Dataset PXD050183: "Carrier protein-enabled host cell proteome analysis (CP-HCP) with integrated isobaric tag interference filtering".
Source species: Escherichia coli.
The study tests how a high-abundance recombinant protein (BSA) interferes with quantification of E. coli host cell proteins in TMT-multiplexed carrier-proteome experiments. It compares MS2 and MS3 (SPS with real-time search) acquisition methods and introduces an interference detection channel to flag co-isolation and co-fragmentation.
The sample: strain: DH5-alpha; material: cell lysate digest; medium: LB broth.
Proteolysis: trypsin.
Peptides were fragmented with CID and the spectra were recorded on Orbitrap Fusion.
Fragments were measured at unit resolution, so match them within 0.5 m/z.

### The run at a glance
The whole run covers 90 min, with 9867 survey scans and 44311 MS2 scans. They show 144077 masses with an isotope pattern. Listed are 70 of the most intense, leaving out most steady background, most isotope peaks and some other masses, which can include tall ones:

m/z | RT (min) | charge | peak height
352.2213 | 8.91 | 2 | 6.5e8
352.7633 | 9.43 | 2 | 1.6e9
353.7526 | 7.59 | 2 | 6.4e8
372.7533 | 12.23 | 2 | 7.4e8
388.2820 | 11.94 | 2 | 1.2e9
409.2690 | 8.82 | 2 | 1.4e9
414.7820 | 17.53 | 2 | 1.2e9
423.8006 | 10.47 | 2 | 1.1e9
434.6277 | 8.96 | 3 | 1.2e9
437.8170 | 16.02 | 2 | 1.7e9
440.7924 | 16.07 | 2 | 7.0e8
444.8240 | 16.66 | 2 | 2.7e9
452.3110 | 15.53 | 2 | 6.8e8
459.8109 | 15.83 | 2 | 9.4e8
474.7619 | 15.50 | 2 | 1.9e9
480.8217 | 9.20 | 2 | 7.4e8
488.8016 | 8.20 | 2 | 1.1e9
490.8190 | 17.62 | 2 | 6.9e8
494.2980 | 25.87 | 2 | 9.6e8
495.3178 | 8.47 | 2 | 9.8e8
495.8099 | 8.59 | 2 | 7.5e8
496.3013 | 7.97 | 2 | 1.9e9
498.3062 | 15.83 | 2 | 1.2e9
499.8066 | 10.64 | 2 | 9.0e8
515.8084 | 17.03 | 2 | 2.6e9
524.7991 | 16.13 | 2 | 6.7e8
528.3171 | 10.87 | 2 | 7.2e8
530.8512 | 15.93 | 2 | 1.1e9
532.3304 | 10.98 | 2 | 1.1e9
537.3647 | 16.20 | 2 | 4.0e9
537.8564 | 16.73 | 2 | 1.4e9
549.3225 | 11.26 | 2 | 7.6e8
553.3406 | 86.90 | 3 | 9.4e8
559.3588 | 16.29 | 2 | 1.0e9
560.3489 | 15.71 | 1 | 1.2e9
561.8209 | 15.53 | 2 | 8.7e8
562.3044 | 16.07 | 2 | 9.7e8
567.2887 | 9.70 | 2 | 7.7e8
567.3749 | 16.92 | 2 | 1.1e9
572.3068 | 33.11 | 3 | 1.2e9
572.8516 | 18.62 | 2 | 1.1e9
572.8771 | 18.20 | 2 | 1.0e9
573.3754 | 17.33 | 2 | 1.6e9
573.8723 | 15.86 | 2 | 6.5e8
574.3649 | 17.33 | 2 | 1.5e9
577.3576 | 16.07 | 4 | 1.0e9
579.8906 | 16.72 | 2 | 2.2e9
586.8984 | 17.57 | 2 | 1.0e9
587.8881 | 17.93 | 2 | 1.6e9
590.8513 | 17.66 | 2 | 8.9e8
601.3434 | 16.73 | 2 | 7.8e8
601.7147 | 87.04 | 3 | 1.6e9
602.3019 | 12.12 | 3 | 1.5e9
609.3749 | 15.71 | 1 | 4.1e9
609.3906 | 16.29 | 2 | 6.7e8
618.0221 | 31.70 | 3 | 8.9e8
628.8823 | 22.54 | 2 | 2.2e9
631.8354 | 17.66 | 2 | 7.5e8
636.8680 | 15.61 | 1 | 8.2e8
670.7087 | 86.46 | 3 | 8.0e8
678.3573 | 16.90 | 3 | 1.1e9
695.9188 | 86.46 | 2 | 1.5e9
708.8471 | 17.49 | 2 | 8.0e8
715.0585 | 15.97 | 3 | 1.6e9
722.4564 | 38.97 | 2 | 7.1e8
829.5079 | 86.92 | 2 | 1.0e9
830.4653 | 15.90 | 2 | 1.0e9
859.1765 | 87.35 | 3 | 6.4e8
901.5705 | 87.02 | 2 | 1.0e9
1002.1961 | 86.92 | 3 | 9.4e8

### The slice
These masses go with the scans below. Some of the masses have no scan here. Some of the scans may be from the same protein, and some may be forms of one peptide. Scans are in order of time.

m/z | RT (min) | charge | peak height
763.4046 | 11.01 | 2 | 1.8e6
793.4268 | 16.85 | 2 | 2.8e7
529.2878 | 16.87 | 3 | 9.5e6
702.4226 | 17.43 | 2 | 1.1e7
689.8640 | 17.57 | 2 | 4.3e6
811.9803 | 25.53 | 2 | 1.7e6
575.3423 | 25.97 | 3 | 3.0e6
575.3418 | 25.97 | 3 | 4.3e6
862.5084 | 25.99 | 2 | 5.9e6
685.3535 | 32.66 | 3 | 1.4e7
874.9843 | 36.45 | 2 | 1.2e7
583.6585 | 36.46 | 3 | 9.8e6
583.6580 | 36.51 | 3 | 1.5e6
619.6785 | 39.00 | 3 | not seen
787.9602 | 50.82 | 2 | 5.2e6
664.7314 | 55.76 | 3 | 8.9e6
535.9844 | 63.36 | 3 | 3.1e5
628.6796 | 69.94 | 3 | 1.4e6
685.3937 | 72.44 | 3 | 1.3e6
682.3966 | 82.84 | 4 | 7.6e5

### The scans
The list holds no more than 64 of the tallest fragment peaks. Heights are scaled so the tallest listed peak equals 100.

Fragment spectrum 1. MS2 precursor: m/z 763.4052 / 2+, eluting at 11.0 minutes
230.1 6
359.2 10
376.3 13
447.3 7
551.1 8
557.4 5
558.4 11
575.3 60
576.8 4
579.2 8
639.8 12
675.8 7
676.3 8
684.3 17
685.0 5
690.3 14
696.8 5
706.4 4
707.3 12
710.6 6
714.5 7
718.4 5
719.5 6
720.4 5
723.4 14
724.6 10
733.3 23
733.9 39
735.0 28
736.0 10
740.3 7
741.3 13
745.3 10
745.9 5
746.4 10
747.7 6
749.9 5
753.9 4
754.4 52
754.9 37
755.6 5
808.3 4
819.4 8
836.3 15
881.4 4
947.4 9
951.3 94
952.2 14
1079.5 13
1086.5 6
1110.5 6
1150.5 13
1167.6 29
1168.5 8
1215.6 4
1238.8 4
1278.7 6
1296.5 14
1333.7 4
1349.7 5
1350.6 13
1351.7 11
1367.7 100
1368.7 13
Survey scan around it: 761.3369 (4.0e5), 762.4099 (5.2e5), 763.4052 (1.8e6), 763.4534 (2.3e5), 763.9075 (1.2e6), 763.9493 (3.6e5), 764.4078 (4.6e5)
Suggested sequence: [+229.1629]-EGYQEDQAK[+229.1629]
Probability: 99%
Could also be: none found
Protein: Protein YdgA (ydgA, P77804)
Ions assigned: 376.3 is y1; 447.3 is y2; 575.3 is y3; 690.3 is y4; 819.4 is y5; 947.4 is y6; 1110.5 is y7; 1167.6 is y8; 579.2 is b3; 707.3 is b4; 836.3 is b5; 951.3 is b6; 1079.5 is b7; 1150.5 is b8; 557.4 is y3-H2O; 558.4 is y3-NH3; 551.1 is a3; 808.3 is a5; 359.2 is b1 or y1-NH3; 754.4 is prec-H2O^2; 952.2 is b6+i; 1168.5 is y8+i

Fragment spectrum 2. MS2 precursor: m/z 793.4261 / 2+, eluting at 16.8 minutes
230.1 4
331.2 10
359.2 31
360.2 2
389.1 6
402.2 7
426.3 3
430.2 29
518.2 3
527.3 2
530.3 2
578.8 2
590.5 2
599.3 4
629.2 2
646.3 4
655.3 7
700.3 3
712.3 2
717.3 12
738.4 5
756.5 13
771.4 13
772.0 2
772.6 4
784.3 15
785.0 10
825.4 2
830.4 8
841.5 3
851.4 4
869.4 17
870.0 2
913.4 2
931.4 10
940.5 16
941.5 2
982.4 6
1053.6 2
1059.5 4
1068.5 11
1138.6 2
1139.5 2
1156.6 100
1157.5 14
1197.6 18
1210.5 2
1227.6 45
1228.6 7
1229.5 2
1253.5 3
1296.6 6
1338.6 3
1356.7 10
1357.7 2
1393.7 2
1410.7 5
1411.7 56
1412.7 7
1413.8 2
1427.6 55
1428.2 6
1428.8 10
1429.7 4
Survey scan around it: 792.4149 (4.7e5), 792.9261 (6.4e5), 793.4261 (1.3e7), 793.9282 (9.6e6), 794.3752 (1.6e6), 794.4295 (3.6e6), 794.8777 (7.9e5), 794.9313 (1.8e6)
Suggested sequence: [+229.1629]-EAPQTLAQEVDR
Probability: 99%
Could also be: none found
Protein: Protein YdgA (ydgA, P77804)
Ions assigned: 389.1 is y3; 518.2 is y4; 646.3 is y5; 717.3 is y6; 830.4 is y7; 931.4 is y8; 1059.5 is y9; 1156.6 is y10; 578.8 is y10^2; 1227.6 is y11; 359.2 is b1; 430.2 is b2; 527.3 is b3; 655.3 is b4; 756.5 is b5; 869.4 is b6; 940.5 is b7; 1068.5 is b8; 1197.6 is b9; 1296.6 is b10; 1411.7 is b11; 629.2 is y5-NH3; 700.3 is y6-NH3; 913.4 is y8-H2O; 1138.6 is y10-H2O; 1210.5 is y11-NH3; 738.4 is b5-H2O; 851.4 is b6-H2O; 1393.7 is b11-H2O; 331.2 is a1; 402.2 is a2; 841.5 is a6; 784.3 is prec-H2O^2; 360.2 is b1+i; 941.5 is b7+i; 1157.5 is y10+i; 1228.6 is y11+i; 1412.7 is b11+i

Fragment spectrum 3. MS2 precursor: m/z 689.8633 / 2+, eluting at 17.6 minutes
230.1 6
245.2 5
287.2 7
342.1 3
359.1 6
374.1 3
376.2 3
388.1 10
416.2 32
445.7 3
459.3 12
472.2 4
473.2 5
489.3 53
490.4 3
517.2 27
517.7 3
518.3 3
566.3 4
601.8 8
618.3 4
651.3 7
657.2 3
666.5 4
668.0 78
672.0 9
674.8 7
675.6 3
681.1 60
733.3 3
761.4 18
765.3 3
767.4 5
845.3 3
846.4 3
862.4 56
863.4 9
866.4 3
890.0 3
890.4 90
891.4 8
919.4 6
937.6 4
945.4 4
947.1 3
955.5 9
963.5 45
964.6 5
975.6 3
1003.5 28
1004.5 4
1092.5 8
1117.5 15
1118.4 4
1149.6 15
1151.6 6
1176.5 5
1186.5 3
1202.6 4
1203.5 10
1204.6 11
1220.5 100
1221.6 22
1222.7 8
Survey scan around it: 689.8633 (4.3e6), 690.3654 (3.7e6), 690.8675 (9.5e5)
Suggested sequence: [+229.1629]-GETPFEINSR
Probability: 99%
Could also be: none found
Protein: Protein YdgA (ydgA, P77804)
Ions assigned: 376.2 is y3; 618.3 is y5; 765.3 is y6; 862.4 is y7; 963.5 is y8; 1092.5 is y9; 287.2 is b1; 416.2 is b2; 517.2 is b3; 761.4 is b5; 890.4 is b6; 1003.5 is b7; 1117.5 is b8; 1204.6 is b9; 245.2 is y2-NH3; 359.1 is y3-NH3; 472.2 is y4-NH3; 945.4 is y8-H2O; 1186.5 is b9-H2O; 388.1 is a2; 489.3 is y4 or a3; 681.1 is prec-H2O^2; 863.4 is y7+i; 891.4 is b6+i; 964.6 is y8+i; 1004.5 is b7+i; 1118.4 is b8+i

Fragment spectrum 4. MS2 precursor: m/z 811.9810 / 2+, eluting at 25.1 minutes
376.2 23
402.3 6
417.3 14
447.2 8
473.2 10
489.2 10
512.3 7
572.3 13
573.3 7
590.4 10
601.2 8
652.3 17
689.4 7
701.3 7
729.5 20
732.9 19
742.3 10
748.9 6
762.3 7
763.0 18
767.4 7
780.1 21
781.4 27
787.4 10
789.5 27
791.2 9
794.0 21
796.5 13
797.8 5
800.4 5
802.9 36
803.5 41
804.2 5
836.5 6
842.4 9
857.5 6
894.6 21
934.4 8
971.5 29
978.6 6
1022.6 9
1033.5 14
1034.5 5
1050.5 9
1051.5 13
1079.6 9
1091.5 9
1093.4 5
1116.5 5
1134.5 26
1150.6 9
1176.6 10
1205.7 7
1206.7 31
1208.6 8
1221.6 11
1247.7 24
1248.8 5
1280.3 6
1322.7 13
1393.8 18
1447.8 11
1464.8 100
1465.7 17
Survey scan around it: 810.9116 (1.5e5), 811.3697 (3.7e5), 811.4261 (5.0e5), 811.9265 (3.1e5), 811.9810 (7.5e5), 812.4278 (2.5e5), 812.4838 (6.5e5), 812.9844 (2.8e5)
Suggested sequence: [+229.1629]-ATAQQLEYLK[+229.1629]
Probability: 99%
Could also be: none found
Protein: Adenine phosphoribosyltransferase (apt, Q8XD48)
Ions assigned: 376.2 is y1; 489.2 is y2; 652.3 is y3; 781.4 is y4; 894.6 is y5; 1022.6 is y6; 512.3 is y6^2; 1150.6 is y7; 1221.6 is y8; 1322.7 is y9; 402.3 is b2; 473.2 is b3; 601.2 is b4; 729.5 is b5; 842.4 is b6; 971.5 is b7; 1134.5 is b8; 1247.7 is b9; 1116.5 is b8-H2O; 701.3 is a5; 802.9 is prec-H2O^2; 1248.8 is b9+i

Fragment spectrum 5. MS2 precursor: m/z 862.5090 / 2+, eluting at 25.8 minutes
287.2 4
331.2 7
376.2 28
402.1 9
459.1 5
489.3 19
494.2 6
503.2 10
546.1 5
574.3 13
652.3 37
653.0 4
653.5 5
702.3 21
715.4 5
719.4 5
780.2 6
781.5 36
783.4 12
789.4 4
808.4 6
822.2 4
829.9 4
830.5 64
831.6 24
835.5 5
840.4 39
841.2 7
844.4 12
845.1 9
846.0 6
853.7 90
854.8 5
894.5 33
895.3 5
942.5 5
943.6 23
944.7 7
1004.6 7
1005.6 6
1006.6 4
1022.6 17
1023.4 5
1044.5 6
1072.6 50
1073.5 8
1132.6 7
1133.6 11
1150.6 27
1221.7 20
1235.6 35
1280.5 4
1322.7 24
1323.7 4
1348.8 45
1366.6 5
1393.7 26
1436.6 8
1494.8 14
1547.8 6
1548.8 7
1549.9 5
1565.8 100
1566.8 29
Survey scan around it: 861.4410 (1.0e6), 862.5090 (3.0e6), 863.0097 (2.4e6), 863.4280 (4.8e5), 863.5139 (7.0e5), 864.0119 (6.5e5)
Relative to scan 4, this peptide measures about 101.06 Da heavier. The peaks in common include that scan's y2, y3, y4, y5, y6, y7, y8 and y9. Moved by the same mass: scan 4's b2 to 503.2 (b3 here), b3 to 574.3 (b4 here), b4 to 702.3 (b5 here), b5 to 830.5 (b6 here), b6 to 943.6 (b7 here).
Suggested sequence: [+229.1629]-TATAQQLEYLK[+229.1629]
Probability: 99%
Could also be: none found
Protein: Adenine phosphoribosyltransferase (apt, Q8XD48)
Ions assigned: 376.2 is y1; 489.3 is y2; 652.3 is y3; 781.5 is y4; 894.5 is y5; 1022.6 is y6; 1150.6 is y7; 1221.7 is y8; 1322.7 is y9; 1393.7 is y10; 331.2 is b1; 402.1 is b2; 503.2 is b3; 574.3 is b4; 702.3 is b5; 830.5 is b6; 943.6 is b7; 1072.6 is b8; 1235.6 is b9; 1348.8 is b10; 1004.6 is y6-H2O; 1132.6 is y7-H2O; 1133.6 is y7-NH3; 653.0 is y9-H2O^2; 1044.5 is a8; 853.7 is prec-H2O^2; 831.6 is b6+i; 944.7 is b7+i; 1023.4 is y6+i; 1073.5 is b8+i; 1323.7 is y9+i

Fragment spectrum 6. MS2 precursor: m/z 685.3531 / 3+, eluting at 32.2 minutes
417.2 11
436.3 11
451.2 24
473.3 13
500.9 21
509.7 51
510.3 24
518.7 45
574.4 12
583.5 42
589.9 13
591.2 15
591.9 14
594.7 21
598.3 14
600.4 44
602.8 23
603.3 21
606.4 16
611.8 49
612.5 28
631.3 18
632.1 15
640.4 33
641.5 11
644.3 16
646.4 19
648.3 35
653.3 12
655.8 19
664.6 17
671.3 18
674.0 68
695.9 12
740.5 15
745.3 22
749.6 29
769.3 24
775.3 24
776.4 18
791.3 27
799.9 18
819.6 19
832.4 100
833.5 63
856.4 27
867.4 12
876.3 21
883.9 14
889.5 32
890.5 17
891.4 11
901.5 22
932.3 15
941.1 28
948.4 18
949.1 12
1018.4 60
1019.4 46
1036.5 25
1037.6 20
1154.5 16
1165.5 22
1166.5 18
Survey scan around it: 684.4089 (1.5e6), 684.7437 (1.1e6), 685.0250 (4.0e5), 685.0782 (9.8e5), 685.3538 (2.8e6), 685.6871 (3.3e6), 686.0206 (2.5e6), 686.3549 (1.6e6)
Suggested sequence: TDK[+229.1629]DSLFWGEQTIER
Probability: 99%
Could also be: none found
Protein: Uncharacterized protein YccJ (yccJ, P0AB16)
Ions assigned: 417.2 is y3; 646.4 is y5; 775.3 is y6; 832.4 is y7; 1018.4 is y8; 509.7 is y8^2; 1165.5 is y9; 583.5 is y9^2; 574.4 is b3; 889.5 is b6; 1036.5 is b7; 518.7 is b7^2; 611.8 is b8^2; 769.3 is b11^2; 819.6 is b12^2; 833.5 is y7+i; 890.5 is b6+i; 1019.4 is y8+i; 1037.6 is b7+i; 1166.5 is y9+i

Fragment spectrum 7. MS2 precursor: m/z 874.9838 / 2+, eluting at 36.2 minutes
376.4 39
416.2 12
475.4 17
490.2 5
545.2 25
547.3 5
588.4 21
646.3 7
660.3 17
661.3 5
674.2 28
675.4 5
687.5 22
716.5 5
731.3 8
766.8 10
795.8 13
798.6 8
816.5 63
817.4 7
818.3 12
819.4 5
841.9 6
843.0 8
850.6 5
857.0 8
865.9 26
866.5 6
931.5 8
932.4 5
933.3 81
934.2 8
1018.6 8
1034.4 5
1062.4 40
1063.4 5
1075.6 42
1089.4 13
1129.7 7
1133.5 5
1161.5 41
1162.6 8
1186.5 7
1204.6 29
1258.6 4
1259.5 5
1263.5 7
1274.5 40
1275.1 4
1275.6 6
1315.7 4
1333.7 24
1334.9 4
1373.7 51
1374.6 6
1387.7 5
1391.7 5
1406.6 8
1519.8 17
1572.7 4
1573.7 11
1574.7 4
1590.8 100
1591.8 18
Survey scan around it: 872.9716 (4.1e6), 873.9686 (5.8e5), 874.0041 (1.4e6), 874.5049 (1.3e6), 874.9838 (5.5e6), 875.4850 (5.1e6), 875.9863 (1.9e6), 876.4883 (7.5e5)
Suggested sequence: [+229.1629]-WEEGSDEVLVK[+229.1629]
Probability: 99%
Could also be: none found
Protein: Uncharacterized protein YccJ (yccJ, P0AB16)
Ions assigned: 376.4 is y1; 475.4 is y2; 588.4 is y3; 687.5 is y4; 816.5 is y5; 931.5 is y6; 1018.6 is y7; 1075.6 is y8; 1204.6 is y9; 1333.7 is y10; 416.2 is b1; 545.2 is b2; 674.2 is b3; 731.3 is b4; 818.3 is b5; 933.3 is b6; 1062.4 is b7; 1161.5 is b8; 1274.5 is b9; 1373.7 is b10; 798.6 is y5-H2O; 1186.5 is y9-H2O; 1315.7 is y10-H2O; 646.3 is a3; 1034.4 is a7; 1133.5 is a8; 865.9 is prec-H2O^2; 817.4 is y5+i; 819.4 is b5+i; 932.4 is y6+i; 934.2 is b6+i; 1063.4 is b7+i; 1162.6 is b8+i; 1374.6 is b10+i

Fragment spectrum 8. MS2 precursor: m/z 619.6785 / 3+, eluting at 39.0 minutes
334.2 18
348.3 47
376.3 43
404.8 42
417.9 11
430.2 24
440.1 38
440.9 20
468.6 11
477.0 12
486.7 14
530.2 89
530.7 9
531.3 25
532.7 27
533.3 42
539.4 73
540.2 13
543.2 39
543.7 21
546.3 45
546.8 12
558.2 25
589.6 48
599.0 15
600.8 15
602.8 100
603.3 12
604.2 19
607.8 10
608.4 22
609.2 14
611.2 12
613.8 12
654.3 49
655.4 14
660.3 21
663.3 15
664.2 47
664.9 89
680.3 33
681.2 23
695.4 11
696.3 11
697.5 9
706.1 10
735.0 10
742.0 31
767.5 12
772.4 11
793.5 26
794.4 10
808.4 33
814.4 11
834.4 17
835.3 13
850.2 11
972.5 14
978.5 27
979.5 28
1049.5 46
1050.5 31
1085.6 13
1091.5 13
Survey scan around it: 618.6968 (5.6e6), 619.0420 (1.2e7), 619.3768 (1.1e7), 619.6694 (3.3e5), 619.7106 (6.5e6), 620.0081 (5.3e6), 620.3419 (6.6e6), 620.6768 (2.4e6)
Suggested sequence: [+229.1629]-AEQHLAGQIFSGLTR
Probability: 99%
Could also be: none found
Protein: Uncharacterized protein YbaE (ybaE, P46890)
Ions assigned: 533.3 is y5; 680.3 is y6; 793.5 is y7; 978.5 is y9; 1049.5 is y10; 430.2 is b2; 558.2 is b3; 695.4 is b4; 348.3 is b4^2; 808.4 is b5; 404.8 is b5^2; 440.1 is b6^2; 468.6 is b7^2; 532.7 is b8^2; 589.6 is b9^2; 735.0 is b12^2; 697.5 is b11-H2O^2; 530.2 is a3; 663.3 is y6-NH3 or b10^2; 613.8 is prec-H2O^3; 794.4 is y7+i; 1050.5 is y10+i

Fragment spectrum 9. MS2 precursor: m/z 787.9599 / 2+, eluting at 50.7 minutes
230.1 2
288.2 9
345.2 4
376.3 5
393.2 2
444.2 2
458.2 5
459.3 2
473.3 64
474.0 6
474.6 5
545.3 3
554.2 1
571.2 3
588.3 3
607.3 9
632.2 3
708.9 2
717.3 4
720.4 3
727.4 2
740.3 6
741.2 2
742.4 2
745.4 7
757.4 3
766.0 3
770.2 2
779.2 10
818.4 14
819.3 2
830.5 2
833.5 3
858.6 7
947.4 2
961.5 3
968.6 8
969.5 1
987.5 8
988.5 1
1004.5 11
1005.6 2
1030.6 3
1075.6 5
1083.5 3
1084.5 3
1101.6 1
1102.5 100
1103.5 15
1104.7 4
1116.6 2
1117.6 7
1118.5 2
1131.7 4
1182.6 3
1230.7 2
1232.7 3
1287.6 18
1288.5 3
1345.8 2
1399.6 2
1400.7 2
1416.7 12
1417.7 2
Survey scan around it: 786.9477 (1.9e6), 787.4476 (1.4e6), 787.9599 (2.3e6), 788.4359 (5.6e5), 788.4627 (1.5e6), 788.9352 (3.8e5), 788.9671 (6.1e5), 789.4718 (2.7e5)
Suggested sequence: [+229.1629]-DVTSLLEDPK[+229.1629]
Probability: 99%
Could also be: none found
Protein: Adenine phosphoribosyltransferase (apt, Q8XD48)
Ions assigned: 376.3 is y1; 473.3 is y2; 588.3 is y3; 717.3 is y4; 830.5 is y5; 1030.6 is y7; 1131.7 is y8; 345.2 is b1; 444.2 is b2; 545.3 is b3; 632.2 is b4; 745.4 is b5; 858.6 is b6; 987.5 is b7; 1102.5 is b8; 727.4 is b5-H2O; 607.3 is y9-H2O^2 or y9-NH3^2; 779.2 is prec-H2O^2; 988.5 is b7+i; 1103.5 is b8+i

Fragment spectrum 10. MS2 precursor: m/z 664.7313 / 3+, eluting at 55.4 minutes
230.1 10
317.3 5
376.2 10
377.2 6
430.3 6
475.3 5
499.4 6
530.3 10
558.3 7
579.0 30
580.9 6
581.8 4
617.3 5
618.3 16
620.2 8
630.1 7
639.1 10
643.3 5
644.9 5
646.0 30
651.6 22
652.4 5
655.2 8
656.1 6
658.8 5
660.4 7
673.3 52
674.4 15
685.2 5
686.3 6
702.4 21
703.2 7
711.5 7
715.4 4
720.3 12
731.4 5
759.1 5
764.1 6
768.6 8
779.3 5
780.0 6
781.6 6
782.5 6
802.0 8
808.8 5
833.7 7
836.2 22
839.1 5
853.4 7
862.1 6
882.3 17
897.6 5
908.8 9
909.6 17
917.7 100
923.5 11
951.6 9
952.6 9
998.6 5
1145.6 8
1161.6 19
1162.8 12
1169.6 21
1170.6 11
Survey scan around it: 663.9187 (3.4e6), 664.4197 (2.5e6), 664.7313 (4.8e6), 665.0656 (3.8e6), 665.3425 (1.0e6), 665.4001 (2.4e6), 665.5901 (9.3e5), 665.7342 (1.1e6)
Suggested sequence: [+229.1629]-SIQDYPK[+229.1629]PGILFR
Probability: 99%
Could also be: none found
Protein: Adenine phosphoribosyltransferase (apt, Q8XD48)
Ions assigned: 702.4 is y6; 579.0 is y8^2; 660.4 is y9^2; 317.3 is b1; 430.3 is b2; 558.3 is b3; 673.3 is b4; 646.0 is b7^2; 779.3 is b10^2; 909.6 is b12^2; 655.2 is b4-H2O; 836.2 is b11^2 or b5; 674.4 is b4+i; 703.2 is y6+i

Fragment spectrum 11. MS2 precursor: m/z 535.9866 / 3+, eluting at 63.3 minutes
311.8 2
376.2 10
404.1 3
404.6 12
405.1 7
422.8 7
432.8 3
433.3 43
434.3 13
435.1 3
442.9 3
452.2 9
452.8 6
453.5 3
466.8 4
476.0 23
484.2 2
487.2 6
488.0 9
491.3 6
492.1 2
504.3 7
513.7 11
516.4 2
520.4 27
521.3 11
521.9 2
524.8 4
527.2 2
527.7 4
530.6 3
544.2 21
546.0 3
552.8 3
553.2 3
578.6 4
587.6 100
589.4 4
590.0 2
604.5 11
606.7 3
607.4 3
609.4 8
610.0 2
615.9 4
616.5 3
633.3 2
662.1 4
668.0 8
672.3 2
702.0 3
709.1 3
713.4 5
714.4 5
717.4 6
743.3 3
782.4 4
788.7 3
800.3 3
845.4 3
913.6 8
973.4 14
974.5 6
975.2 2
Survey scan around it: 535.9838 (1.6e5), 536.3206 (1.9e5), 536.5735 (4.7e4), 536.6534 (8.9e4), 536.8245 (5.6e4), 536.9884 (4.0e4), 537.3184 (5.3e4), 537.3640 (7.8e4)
Suggested sequence: [+229.1629]-ALLEGMEISGK[+229.1629]
Probability: 99%
Could also be: none found
Protein: Protein YdgA (ydgA, P77804)
Ions assigned: 376.2 is y1; 433.3 is y2; 520.4 is y3; 633.3 is y4; 476.0 is y7^2; 713.4 is b5; 973.4 is b7; 544.2 is b8^2; 587.6 is b9^2; 434.3 is y2+i; 521.3 is y3+i; 974.5 is b7+i

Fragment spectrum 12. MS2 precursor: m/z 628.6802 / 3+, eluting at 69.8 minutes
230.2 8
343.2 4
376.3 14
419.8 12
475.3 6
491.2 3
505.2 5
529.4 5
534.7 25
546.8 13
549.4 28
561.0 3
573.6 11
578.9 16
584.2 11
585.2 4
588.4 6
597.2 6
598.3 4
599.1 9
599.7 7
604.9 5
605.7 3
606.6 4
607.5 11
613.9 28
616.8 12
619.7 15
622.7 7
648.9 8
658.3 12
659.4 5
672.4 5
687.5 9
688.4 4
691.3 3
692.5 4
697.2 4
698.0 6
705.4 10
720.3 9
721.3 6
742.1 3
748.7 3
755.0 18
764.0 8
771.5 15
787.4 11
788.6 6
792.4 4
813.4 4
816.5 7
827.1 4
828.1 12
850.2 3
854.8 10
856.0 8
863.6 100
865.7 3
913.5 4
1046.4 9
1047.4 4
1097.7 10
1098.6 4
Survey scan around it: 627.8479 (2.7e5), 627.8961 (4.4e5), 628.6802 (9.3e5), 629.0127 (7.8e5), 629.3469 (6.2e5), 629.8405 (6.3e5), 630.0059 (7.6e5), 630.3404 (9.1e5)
Against scan 7, this peptide measures about 135.07 Da heavier. Shared peaks include scan 7's y1, y2, y3 and y4.
Suggested sequence: [+229.1629]-IWEEGSDEVLVK[+229.1629] and a sodium ion in place of a proton (+21.982 Da), position not fixed by the fragments
Probability: 90%
Could also be: none found
Protein: Uncharacterized protein YccJ (yccJ, P0AB16)
Ions assigned: 376.3 is y1; 475.3 is y2; 588.4 is y3; 687.5 is y4; 1097.7 is y8; 549.4 is y8^2; 613.9 is y9^2; 771.5 is y11^2; 343.2 is b1; 529.4 is b2; 658.3 is b3; 787.4 is b4; 534.7 is b7^2; 599.1 is b8^2; 648.9 is b9^2; 705.4 is b10^2; 755.0 is b11^2; 604.9 is y9-H2O^2; 913.5 is b6-H2O; 659.4 is b3+i; 688.4 is y4+i; 788.6 is b4+i; 1098.6 is y8+i

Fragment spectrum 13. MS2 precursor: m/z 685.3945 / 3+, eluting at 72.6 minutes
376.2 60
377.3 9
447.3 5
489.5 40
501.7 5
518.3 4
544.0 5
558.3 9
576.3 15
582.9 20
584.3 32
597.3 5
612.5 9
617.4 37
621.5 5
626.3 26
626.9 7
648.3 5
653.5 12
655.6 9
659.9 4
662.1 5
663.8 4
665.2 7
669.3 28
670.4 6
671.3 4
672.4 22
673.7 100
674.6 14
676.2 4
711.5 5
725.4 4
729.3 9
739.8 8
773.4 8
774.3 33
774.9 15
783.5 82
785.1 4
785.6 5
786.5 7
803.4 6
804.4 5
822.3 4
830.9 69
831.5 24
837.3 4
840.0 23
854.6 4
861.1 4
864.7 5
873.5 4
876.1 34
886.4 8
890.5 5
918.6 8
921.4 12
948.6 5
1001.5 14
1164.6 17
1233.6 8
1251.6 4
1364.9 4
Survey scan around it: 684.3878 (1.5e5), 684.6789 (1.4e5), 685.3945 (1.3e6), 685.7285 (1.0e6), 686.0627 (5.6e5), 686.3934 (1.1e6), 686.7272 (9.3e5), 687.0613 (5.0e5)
Suggested sequence: [+229.1629]-TINSQLDYSLNSLK[+229.1629]
Probability: 99%
Could also be: none found
Protein: Protein YdgA (ydgA, P77804)
Ions assigned: 376.2 is y1; 489.5 is y2; 576.3 is y3; 803.4 is y5; 890.5 is y6; 558.3 is b3; 773.4 is b5; 886.4 is b6; 1001.5 is b7; 1164.6 is b8; 582.9 is b8^2; 1251.6 is b9; 626.3 is b9^2; 783.5 is b12^2; 840.0 is b13^2; 672.4 is y4-H2O; 785.6 is y5-H2O; 786.5 is y5-NH3; 873.5 is y6-NH3; 518.3 is y7-H2O^2; 1233.6 is b9-H2O; 617.4 is b9-H2O^2; 774.3 is b12-H2O^2; 830.9 is b13-H2O^2; 739.8 is b11^2 or y11-H2O^2; 377.3 is y1+i

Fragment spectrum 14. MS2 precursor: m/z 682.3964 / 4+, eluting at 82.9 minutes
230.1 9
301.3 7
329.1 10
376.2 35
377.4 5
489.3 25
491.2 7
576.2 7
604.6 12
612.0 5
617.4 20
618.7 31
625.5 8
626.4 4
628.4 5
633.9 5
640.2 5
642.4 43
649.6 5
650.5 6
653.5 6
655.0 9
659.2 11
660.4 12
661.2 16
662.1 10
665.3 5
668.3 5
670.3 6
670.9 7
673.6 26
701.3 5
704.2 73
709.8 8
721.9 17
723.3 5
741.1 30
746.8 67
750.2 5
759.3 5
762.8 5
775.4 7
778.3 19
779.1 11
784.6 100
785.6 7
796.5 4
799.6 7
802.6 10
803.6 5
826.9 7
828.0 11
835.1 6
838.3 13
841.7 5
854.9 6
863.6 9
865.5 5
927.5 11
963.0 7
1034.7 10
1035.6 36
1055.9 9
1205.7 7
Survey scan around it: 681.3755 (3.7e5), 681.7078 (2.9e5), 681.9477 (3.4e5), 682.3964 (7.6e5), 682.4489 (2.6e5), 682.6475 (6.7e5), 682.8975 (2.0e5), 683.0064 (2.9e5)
Suggested sequence: [+229.1629]-K[+229.1629]IETHLEDMVAQANAQLK[+229.1629]
Probability: 99%
Could also be: none found
Protein: Protein YdgA (ydgA, P77804)
Ions assigned: 376.2 is y1; 489.3 is y2; 617.4 is y3; 802.6 is y5; 778.3 is b9^2; 828.0 is b10^2; 863.6 is b11^2; 927.5 is b12^2; 618.7 is b12^3; 963.0 is b13^2; 642.4 is b13^3; 1055.9 is b15^2; 704.2 is b15^3; 746.8 is b16^3; 784.6 is b17^3 or y5-H2O; 377.4 is y1+i; 803.6 is y5+i

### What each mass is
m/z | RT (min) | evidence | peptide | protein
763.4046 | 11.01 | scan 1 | [+229.1629]-EGYQEDQAK[+229.1629] | ydgA
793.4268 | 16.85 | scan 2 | [+229.1629]-EAPQTLAQEVDR | ydgA
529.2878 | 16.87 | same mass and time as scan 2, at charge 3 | [+229.1629]-EAPQTLAQEVDR | ydgA
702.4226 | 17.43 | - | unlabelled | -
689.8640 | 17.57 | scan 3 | [+229.1629]-GETPFEINSR | ydgA
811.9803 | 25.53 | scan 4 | [+229.1629]-ATAQQLEYLK[+229.1629] | apt
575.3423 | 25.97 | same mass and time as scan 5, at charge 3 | [+229.1629]-TATAQQLEYLK[+229.1629] | apt
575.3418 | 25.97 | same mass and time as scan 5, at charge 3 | [+229.1629]-TATAQQLEYLK[+229.1629] | apt
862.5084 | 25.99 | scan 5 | [+229.1629]-TATAQQLEYLK[+229.1629] | apt
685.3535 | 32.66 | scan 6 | TDK[+229.1629]DSLFWGEQTIER | yccJ
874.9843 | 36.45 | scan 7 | [+229.1629]-WEEGSDEVLVK[+229.1629] | yccJ
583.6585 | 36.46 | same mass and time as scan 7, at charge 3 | [+229.1629]-WEEGSDEVLVK[+229.1629] | yccJ
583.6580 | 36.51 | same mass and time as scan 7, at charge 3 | [+229.1629]-WEEGSDEVLVK[+229.1629] | yccJ
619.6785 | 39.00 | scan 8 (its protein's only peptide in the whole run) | [+229.1629]-AEQHLAGQIFSGLTR | ybaE (rests on one peptide)
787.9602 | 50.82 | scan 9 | [+229.1629]-DVTSLLEDPK[+229.1629] | apt
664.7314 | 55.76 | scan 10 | [+229.1629]-SIQDYPK[+229.1629]PGILFR | apt
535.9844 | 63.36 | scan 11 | [+229.1629]-ALLEGMEISGK[+229.1629] | ydgA
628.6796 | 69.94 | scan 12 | [+229.1629]-IWEEGSDEVLVK[+229.1629] + a sodium ion in place of a proton (+21.982 Da) (site open) | yccJ
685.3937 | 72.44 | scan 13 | [+229.1629]-TINSQLDYSLNSLK[+229.1629] | ydgA
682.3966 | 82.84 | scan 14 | [+229.1629]-K[+229.1629]IETHLEDMVAQANAQLK[+229.1629] | ydgA

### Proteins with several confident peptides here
- Scans 1, 2, 3, 11, 13 and 14: 6 peptides of Protein YdgA (ydgA, P77804). These scans cover residues 28-45, 137-146, 252-262, 271-284, 386-397 and 424-432 of its 502 residues.
- Scans 4, 5, 9 and 10: 4 peptides of Adenine phosphoribosyltransferase (apt, Q8XD48). These scans cover residues 2-12 and 17-39 of its 183 residues.
- Scans 6, 7 and 12: 3 peptides of Uncharacterized protein YccJ (yccJ, P0AB16). These scans cover residues 42-53 and 58-72 of its 75 residues.